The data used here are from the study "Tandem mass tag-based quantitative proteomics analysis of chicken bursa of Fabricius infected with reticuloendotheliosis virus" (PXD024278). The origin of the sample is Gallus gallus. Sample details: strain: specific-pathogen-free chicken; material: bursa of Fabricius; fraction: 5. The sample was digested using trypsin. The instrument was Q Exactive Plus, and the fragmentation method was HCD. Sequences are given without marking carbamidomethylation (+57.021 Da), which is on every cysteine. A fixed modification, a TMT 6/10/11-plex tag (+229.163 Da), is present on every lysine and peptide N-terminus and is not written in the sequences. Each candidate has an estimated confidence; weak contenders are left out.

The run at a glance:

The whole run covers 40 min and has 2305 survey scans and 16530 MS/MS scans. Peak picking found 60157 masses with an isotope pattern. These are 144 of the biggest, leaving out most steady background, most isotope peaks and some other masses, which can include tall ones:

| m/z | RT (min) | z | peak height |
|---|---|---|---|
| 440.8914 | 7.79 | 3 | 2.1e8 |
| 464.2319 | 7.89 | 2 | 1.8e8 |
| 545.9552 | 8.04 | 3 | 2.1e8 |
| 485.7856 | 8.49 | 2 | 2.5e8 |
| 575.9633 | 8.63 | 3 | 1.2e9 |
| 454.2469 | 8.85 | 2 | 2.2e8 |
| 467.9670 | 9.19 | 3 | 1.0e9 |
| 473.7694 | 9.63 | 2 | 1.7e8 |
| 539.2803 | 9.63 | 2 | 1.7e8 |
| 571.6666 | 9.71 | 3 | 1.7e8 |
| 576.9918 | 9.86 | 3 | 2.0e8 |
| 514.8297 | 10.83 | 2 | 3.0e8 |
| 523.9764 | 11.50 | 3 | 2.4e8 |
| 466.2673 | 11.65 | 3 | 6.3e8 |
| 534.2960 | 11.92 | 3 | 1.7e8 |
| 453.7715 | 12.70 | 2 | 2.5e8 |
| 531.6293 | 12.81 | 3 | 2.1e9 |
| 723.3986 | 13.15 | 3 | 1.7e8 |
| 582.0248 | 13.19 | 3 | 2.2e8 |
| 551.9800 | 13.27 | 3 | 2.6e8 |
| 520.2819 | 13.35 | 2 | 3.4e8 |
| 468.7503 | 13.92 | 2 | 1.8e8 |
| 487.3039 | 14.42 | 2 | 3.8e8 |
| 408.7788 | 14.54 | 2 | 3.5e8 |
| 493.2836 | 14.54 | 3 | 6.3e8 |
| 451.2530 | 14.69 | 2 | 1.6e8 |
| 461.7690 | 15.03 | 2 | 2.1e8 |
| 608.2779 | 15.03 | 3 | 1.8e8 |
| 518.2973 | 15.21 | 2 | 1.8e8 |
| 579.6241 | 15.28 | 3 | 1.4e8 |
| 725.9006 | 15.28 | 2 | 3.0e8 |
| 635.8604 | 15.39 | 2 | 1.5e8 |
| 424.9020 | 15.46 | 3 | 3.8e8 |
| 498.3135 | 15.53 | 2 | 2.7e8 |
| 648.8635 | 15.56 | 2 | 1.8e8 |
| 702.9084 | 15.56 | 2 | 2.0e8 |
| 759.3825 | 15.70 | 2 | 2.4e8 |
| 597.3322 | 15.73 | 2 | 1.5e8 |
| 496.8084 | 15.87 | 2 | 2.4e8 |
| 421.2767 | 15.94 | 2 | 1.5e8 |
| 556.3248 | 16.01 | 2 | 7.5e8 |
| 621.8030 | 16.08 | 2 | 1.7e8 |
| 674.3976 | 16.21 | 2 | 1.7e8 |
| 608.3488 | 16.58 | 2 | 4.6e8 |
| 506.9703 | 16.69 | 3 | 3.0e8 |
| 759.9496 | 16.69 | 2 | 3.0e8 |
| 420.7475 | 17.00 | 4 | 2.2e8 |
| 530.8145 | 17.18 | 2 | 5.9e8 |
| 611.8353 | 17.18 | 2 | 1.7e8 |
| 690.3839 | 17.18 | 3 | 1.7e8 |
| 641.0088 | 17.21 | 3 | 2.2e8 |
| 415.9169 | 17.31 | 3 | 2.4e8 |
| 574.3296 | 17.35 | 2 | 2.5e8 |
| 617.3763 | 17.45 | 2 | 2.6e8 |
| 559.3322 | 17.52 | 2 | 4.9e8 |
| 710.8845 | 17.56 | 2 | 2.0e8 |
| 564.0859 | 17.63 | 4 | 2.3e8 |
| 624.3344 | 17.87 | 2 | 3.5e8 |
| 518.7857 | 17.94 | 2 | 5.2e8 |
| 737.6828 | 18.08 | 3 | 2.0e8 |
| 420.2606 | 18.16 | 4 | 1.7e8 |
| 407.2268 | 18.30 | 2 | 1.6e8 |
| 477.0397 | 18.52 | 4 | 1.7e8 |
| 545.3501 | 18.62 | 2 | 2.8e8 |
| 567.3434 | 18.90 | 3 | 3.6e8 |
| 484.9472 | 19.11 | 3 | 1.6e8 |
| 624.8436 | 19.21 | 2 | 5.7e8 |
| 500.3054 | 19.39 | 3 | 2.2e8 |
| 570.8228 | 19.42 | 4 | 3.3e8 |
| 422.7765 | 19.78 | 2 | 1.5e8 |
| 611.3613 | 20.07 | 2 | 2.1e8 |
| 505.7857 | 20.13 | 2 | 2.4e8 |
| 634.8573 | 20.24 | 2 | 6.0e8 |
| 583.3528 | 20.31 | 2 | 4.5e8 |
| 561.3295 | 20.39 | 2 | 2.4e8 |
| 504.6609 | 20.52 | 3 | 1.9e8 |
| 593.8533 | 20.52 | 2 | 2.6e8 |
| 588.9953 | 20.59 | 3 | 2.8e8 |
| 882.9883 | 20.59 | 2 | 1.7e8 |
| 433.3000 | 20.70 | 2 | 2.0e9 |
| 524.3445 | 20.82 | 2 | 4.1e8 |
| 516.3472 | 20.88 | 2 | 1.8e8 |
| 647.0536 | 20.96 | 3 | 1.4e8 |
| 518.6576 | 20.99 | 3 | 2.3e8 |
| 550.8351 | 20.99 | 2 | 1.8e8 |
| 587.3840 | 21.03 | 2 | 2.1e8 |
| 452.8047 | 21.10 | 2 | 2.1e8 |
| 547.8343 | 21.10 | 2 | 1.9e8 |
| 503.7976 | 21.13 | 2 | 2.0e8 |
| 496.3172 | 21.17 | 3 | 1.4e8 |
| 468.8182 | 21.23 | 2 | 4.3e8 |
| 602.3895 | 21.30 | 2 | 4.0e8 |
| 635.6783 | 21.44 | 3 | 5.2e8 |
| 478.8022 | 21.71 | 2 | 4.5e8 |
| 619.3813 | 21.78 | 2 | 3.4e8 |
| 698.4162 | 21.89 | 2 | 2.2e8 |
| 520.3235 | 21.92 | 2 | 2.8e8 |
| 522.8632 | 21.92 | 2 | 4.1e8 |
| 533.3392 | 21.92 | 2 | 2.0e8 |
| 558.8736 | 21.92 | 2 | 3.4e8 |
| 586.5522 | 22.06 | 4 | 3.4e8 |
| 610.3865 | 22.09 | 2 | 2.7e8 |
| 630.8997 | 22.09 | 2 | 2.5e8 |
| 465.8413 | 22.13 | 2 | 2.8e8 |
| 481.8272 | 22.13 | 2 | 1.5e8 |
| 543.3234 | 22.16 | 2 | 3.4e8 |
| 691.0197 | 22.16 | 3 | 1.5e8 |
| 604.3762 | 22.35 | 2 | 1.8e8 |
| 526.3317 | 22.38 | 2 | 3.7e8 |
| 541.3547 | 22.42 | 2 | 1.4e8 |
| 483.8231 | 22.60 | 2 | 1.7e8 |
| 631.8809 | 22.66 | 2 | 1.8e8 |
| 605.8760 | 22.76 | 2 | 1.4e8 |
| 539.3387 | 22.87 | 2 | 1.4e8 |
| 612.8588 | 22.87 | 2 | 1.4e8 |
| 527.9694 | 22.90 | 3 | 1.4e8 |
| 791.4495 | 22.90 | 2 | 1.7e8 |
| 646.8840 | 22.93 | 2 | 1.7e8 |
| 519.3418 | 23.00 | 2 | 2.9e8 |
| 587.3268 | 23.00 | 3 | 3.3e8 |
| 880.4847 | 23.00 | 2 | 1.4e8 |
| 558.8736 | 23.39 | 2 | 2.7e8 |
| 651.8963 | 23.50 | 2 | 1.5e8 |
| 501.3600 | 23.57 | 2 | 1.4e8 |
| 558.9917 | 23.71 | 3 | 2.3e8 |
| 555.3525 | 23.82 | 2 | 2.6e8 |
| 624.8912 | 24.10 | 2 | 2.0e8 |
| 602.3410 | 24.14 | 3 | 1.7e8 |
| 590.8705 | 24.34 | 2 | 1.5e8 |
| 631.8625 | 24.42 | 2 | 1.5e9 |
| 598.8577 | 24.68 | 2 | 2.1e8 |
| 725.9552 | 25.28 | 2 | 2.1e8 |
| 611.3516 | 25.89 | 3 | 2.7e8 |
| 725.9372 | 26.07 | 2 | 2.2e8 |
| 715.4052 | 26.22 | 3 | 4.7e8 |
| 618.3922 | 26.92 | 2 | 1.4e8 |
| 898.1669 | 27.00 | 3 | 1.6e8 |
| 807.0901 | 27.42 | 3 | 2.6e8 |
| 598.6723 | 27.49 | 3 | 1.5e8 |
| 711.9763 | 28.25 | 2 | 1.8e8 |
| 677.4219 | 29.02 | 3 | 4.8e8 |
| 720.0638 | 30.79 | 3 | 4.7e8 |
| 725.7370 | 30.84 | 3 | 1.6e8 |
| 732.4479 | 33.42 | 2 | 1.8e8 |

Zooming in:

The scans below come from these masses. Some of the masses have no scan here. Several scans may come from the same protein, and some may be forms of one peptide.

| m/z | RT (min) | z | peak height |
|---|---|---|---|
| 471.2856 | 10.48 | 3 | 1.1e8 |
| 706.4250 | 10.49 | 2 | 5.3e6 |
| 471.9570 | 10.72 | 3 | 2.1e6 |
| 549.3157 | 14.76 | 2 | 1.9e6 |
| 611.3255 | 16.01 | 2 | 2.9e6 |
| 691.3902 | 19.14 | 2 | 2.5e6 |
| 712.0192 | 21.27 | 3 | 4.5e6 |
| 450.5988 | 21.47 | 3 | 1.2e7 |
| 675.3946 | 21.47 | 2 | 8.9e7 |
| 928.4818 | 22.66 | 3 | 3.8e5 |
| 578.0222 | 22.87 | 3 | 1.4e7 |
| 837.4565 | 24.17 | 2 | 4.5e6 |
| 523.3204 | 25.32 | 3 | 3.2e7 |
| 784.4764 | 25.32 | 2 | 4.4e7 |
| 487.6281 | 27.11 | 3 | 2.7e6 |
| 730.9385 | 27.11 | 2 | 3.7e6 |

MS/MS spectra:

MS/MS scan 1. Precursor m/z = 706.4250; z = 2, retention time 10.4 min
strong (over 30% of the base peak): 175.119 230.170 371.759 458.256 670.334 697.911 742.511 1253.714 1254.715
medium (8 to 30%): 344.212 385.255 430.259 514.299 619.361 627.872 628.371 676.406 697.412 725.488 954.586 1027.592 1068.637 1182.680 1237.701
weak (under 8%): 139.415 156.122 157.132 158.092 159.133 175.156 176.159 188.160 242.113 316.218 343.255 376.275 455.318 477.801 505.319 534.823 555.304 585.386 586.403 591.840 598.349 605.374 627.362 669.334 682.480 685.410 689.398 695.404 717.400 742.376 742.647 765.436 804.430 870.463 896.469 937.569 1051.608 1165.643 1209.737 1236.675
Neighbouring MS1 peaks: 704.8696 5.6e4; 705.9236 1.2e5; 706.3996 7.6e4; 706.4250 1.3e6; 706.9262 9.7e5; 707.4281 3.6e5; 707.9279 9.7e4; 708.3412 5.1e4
Assigned peaks: 175.119 is y1, 385.255 is y3, 742.511 is y4, 371.759 is y4(2+), 954.586 is y6, 477.801 is y6(2+), 1068.637 is y7, 534.823 is y7(2+), 344.212 is b1, 458.256 is b2, 555.304 is b3, 670.334 is b4, 1027.592 is b5, 514.299 is b5(2+), 158.092 is y1-NH3, 725.488 is y4-NH3, 937.569 is y6-NH3, 1051.608 is y7-NH3, 316.218 is a1, 430.259 is a2, 697.412 is precursor-H2O(2+), 697.911 is precursor-NH3(2+), 455.318 is internal-KP, 230.170 is cleaved tag
Peptide call: NNPDKPLR [99%]

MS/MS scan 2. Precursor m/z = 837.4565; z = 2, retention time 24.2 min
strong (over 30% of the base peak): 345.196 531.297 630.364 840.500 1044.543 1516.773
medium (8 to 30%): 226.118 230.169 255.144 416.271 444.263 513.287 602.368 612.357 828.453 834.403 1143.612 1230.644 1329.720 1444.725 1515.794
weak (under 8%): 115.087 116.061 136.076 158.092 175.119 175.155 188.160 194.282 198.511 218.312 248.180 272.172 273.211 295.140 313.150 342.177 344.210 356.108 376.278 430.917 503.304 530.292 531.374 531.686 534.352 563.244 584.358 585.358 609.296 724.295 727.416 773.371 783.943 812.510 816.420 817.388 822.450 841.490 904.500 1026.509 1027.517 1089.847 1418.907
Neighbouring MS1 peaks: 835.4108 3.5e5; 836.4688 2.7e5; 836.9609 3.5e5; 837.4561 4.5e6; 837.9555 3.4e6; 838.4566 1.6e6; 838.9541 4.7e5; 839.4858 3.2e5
Assigned peaks: no assignments
Peptide call: no confident match

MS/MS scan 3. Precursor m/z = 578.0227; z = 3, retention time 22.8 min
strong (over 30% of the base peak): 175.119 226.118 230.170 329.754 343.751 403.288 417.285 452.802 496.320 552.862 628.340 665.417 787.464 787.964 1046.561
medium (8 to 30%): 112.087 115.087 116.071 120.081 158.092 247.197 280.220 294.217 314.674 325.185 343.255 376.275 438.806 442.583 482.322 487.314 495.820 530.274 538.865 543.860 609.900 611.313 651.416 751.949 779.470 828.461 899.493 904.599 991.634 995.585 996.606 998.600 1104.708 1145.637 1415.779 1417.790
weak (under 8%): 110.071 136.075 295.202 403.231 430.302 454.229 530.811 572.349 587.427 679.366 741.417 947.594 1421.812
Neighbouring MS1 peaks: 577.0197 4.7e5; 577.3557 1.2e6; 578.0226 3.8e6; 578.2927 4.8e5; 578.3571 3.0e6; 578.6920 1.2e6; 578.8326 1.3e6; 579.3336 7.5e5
Assigned peaks: 175.119 is y1, 403.231 is y3, 628.340 is y5, 314.674 is y5(2+), 741.417 is y6, 828.461 is y7, 899.493 is y8, 1046.561 is y9, 1145.637 is y10, 587.427 is b1, 294.217 is b1(2+), 343.751 is b2(2+), 417.285 is b3(2+), 904.599 is b4, 452.802 is b4(2+), 991.634 is b5, 496.320 is b5(2+), 1104.708 is b6, 552.862 is b6(2+), 665.417 is b8(2+), 779.470 is b10(2+), 158.092 is y1-NH3, 611.313 is y5-NH3, 487.314 is b5-H2O(2+), 543.860 is b6-H2O(2+), 572.349 is precursor-NH3(3+), 226.118 is internal-PQ, 325.185 is internal-PQV, 454.229 is internal-PQVE, 112.087 is immonium R-NH3, 120.081 is immonium F, 230.170 is cleaved tag
Peptide call: KVFASLPQVER [99%]

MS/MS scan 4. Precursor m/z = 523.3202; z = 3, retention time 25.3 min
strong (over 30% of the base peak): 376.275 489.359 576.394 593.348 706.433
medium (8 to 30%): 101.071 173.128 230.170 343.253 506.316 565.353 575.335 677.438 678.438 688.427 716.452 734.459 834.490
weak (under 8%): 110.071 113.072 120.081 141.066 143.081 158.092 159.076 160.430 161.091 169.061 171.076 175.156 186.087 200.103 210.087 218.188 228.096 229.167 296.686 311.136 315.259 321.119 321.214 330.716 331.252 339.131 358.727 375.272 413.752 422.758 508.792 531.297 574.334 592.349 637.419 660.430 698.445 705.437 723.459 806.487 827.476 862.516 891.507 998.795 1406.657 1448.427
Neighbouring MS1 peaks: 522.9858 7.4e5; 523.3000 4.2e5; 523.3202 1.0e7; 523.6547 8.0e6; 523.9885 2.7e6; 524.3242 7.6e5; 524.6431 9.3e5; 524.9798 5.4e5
Assigned peaks: 376.275 is y1, 489.359 is y2, 576.394 is y3, 677.438 is y4, 734.459 is y5, 862.516 is y6, 343.253 is b1, 506.316 is b2, 593.348 is b3, 706.433 is b4, 834.490 is b5, 891.507 is b6, 716.452 is y5-H2O, 358.727 is y5-H2O(2+), 422.758 is y6-H2O(2+), 575.335 is b3-H2O, 688.427 is b4-H2O, 315.259 is a1, 565.353 is a3, 678.438 is a4, 141.066 is internal-GT-H2O, 158.092 is internal-QG-CO, 159.076 is internal-GT, 186.087 is internal-QG, 101.071 is immonium Q, 230.170 is cleaved tag
Peptide call: LYSIQGTSLK [99%]

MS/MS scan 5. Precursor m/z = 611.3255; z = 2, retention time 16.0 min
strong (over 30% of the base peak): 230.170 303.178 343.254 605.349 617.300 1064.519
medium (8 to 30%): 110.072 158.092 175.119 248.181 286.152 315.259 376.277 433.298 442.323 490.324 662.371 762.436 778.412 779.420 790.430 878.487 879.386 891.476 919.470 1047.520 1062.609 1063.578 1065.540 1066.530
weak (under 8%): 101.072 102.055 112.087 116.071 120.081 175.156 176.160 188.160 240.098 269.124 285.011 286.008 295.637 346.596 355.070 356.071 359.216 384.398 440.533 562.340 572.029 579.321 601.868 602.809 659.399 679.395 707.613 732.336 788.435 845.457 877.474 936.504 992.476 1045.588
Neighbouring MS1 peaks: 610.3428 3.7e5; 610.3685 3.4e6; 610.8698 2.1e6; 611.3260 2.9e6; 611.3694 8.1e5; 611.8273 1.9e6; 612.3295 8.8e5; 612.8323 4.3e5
Assigned peaks: 175.119 is y1, 303.178 is y2, 617.300 is y5, 343.254 is b1, 490.324 is b2, 605.349 is b3, 662.371 is b4, 790.430 is b5, 919.470 is b6, 1047.520 is b7, 158.092 is y1-NH3, 286.152 is y2-NH3, 315.259 is a1, 762.436 is a5, 891.476 is a6, 602.809 is precursor-NH3(2+), 101.072 is immonium Q, 102.055 is immonium E, 112.087 is immonium R-NH3, 120.081 is immonium F, 230.170 is cleaved tag
Peptide call: IFN[Deamidated]GQEQR [99%]

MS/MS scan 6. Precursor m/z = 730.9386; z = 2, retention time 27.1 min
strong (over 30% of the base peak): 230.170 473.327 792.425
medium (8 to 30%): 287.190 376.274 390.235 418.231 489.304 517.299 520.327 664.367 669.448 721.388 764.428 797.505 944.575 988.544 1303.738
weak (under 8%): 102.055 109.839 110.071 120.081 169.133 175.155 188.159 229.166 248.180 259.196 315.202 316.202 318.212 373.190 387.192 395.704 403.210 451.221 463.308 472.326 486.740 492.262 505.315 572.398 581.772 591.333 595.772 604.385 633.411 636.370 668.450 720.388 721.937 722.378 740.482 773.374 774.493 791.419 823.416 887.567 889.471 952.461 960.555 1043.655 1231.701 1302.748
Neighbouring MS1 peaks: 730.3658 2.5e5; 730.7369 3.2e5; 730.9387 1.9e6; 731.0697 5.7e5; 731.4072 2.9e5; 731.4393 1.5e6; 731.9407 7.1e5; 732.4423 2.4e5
Assigned peaks: 376.274 is y1, 473.327 is y2, 572.398 is y3, 669.448 is y4, 740.482 is y5, 797.505 is y6, 944.575 is y7, 287.190 is b1, 418.231 is b2, 517.299 is b3, 664.367 is b4, 721.388 is b5, 792.425 is b6, 889.471 is b7, 988.544 is b8, 259.196 is a1, 390.235 is a2, 489.304 is a3, 636.370 is a4, 764.428 is a6, 960.555 is a8, 721.937 is precursor-H2O(2+), 120.081 is immonium F, 230.170 is cleaved tag
Peptide call: GMVFGAPVPK [99%]

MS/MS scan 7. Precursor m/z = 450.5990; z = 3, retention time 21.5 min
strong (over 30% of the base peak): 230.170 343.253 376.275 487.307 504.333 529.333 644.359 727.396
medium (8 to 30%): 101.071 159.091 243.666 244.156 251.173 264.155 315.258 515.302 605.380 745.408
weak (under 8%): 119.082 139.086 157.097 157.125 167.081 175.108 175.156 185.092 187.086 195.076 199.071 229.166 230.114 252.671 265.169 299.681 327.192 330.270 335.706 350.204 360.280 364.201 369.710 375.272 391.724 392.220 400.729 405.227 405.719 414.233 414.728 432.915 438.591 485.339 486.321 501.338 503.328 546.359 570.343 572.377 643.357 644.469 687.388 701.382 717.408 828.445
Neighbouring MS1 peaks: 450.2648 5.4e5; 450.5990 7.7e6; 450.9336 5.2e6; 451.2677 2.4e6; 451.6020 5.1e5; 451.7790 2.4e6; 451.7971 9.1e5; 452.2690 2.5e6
Assigned peaks: 376.275 is y1, 504.333 is y2, 252.671 is y2(2+), 605.380 is y3, 343.253 is b1, 529.333 is b2, 644.359 is b3, 745.408 is b4, 486.321 is y2-H2O, 487.307 is y2-NH3, 244.156 is y2-NH3(2+), 727.396 is b4-H2O, 828.445 is b5-H2O, 315.258 is a1, 501.338 is a2, 717.408 is a4, 230.114 is internal-TQ, 101.071 is immonium Q, 159.091 is immonium W, 230.170 is cleaved tag
Peptide call: IWDTTQK [99%]

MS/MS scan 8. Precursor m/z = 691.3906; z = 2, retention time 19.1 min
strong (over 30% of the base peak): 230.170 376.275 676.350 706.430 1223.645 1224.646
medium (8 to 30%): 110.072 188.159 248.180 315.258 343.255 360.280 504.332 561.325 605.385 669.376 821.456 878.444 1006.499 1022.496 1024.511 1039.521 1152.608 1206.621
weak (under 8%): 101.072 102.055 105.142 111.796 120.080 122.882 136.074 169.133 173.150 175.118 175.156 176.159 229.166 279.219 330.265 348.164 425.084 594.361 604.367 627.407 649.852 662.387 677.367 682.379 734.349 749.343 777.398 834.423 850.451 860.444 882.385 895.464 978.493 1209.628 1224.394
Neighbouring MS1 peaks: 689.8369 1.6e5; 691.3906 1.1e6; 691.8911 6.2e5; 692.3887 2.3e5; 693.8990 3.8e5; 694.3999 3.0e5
Relative to scan 7, the neutral mass is about 31.99 Da heavier. Shared peaks include scan 7's b1, y1, y2 and y3. Shifted by that mass: scan 7's b2 to 561.325, b3 to 676.350, b4 to 777.398.
Assigned peaks: 376.275 is y1, 504.332 is y2, 605.385 is y3, 706.430 is y4, 821.456 is y5, 1039.521 is y6, 343.255 is b1, 561.325 is b2, 676.350 is b3, 777.398 is b4, 878.444 is b5, 1006.499 is b6, 1022.496 is y6-NH3, 860.444 is b5-H2O, 315.258 is a1, 850.451 is a5, 682.379 is precursor-H2O(2+), 101.072 is immonium Q, 230.170 is cleaved tag
Peptide call: IW[Dioxidation]DTTQK [90%]

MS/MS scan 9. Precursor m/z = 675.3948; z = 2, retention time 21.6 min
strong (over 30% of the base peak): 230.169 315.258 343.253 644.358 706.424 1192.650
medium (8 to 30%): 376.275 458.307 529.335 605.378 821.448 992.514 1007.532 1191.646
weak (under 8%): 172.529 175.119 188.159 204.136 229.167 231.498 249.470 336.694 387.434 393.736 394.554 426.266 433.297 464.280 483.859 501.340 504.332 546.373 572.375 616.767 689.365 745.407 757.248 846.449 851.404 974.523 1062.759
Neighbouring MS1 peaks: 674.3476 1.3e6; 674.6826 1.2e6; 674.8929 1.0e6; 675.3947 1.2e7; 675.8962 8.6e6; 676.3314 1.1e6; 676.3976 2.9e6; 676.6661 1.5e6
Same neutral mass as scan 7, at another charge and at about the same time. Shared peaks include that scan's b1, b2, b3, b4, y1, y2 and y3.
Assigned peaks: 376.275 is y1, 504.332 is y2, 605.378 is y3, 706.424 is y4, 821.448 is y5, 1007.532 is y6, 343.253 is b1, 529.335 is b2, 644.358 is b3, 745.407 is b4, 846.449 is b5, 974.523 is b6, 315.258 is a1, 501.340 is a2, 230.169 is cleaved tag
Peptide call: IWDTTQK [99%]

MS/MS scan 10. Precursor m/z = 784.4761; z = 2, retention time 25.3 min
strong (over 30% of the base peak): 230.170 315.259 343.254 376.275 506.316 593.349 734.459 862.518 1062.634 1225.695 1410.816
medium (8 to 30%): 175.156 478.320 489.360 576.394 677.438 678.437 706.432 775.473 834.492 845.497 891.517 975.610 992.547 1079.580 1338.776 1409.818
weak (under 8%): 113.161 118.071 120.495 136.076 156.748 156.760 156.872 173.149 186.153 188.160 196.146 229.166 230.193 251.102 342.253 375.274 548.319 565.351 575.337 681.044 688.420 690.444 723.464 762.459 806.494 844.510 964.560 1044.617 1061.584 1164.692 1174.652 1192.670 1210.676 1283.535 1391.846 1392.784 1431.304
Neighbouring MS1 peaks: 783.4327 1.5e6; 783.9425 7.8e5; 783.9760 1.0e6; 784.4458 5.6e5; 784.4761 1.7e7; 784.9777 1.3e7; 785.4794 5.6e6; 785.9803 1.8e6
The same neutral mass as scan 4, at another charge and at about the same time. The peaks in common include that scan's b5, b6, y1, y2, y3, y4, y5 and y6.
Assigned peaks: 376.275 is y1, 489.360 is y2, 576.394 is y3, 677.438 is y4, 734.459 is y5, 862.518 is y6, 975.610 is y7, 1062.634 is y8, 1225.695 is y9, 343.254 is b1, 506.316 is b2, 593.349 is b3, 706.432 is b4, 834.492 is b5, 891.517 is b6, 1192.670 is b9, 844.510 is y6-H2O, 845.497 is y6-NH3, 1044.617 is y8-H2O, 575.337 is b3-H2O, 688.420 is b4-H2O, 1061.584 is b8-H2O, 315.259 is a1, 478.320 is a2, 565.351 is a3, 678.437 is a4, 806.494 is a5, 775.473 is precursor-H2O(2+), 251.102 is internal-YS, 136.076 is immonium Y, 230.170 is cleaved tag
Peptide call: LYSIQGTSLK [99%]

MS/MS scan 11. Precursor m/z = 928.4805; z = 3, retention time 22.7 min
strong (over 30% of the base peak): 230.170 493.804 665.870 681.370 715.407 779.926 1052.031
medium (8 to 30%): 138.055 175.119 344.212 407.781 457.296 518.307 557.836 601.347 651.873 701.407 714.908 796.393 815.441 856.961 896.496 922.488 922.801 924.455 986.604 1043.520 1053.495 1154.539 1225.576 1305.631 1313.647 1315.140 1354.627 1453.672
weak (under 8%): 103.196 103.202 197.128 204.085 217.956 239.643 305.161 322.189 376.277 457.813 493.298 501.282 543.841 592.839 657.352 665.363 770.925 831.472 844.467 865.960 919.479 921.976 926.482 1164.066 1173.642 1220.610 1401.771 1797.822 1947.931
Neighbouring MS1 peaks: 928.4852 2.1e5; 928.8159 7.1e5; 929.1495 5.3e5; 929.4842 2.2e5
Assigned peaks: 175.119 is y1, 322.189 is y2, 518.307 is y4, 681.370 is y5, 796.393 is y6, 924.455 is y7, 1053.495 is y8, 1154.539 is y9, 1225.576 is y10, 1354.627 is y11, 1453.672 is y12, 1797.822 is y15, 1164.066 is y18(2+), 1220.610 is y19(2+), 344.212 is b1, 457.296 is b2, 407.781 is b3(2+), 986.604 is b5, 493.804 is b5(2+), 557.836 is b6(2+), 601.347 is b7(2+), 665.870 is b8(2+), 715.407 is b9(2+), 779.926 is b10(2+), 815.441 is b11(2+), 865.960 is b12(2+), 1052.031 is b15(2+), 305.161 is y2-NH3, 501.282 is y4-NH3, 592.839 is b7-NH3(2+), 657.352 is b8-NH3(2+), 770.925 is b10-H2O(2+), 856.961 is b12-H2O(2+), 921.976 is b13-NH3(2+), 1043.520 is b15-NH3(2+), 922.801 is precursor-NH3(3+), 197.128 is internal-PV, 230.170 is cleaved tag
Peptide call: NLKGDQSEVEATEQDYPVFR [99%]

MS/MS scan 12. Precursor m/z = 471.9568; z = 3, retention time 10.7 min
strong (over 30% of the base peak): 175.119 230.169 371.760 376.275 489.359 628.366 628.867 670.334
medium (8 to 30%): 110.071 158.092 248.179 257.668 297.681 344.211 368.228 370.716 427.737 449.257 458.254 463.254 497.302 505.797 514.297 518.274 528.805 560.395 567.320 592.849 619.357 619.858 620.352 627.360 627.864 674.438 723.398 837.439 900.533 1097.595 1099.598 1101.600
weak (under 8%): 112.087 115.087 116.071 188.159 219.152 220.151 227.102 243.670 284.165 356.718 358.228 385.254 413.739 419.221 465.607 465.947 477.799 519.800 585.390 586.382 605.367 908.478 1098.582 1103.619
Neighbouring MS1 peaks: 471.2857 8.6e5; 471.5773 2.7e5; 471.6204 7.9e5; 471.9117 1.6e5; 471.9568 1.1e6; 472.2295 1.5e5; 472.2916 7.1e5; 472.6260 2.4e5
Assigned peaks: 175.119 is y1, 385.254 is y3, 371.760 is y4(2+), 477.799 is y6(2+), 344.211 is b1, 458.254 is b2, 670.334 is b4, 514.297 is b5(2+), 158.092 is y1-NH3, 368.228 is y3-NH3, 465.607 is precursor-NH3(3+), 112.087 is immonium R-NH3, 230.169 is cleaved tag
Peptide call: NNPDKPLR as its M+2 isotope [95%]

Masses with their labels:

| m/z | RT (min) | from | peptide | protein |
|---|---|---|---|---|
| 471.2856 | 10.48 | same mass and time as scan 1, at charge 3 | NNPDKPLR | WDR1 |
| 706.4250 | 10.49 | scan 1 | NNPDKPLR | WDR1 |
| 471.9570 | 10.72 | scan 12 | NNPDKPLR as its M+2 isotope | WDR1 |
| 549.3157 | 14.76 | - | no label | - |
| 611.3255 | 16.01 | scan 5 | IFN[Deamidated]GQEQR | SMCHD1 |
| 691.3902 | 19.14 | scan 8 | IW[Dioxidation]DTTQK | WDR1 |
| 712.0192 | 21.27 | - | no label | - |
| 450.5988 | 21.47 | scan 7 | IWDTTQK | WDR1 |
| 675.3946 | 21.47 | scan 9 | IWDTTQK | WDR1 |
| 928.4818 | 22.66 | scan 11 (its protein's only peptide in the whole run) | NLKGDQSEVEATEQDYPVFR | CDC123 (rests on one peptide) |
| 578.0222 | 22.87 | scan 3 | KVFASLPQVER | WDR1 |
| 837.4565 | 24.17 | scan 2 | no label | - |
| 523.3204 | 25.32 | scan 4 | LYSIQGTSLK | WDR1 |
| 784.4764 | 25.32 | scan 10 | LYSIQGTSLK | WDR1 |
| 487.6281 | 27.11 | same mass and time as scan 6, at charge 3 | GMVFGAPVPK | SMCHD1 |
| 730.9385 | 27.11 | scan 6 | GMVFGAPVPK | SMCHD1 |

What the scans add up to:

- Scans 1, 3, 4, 7, 8, 9, 10 and 12: 4 peptides of WD repeat-containing protein 1 (WDR1, O93277). These scans cover residues 9-19, 86-92, 309-316 and 473-482 of its 609 residues.
- Scans 5 and 6: 2 peptides of Structural maintenance of chromosomes flexible hinge domain-containing protein 1 (SMCHD1, A0A8V0X257). These scans cover residues 543-550 and 1885-1894 of its 2031 residues.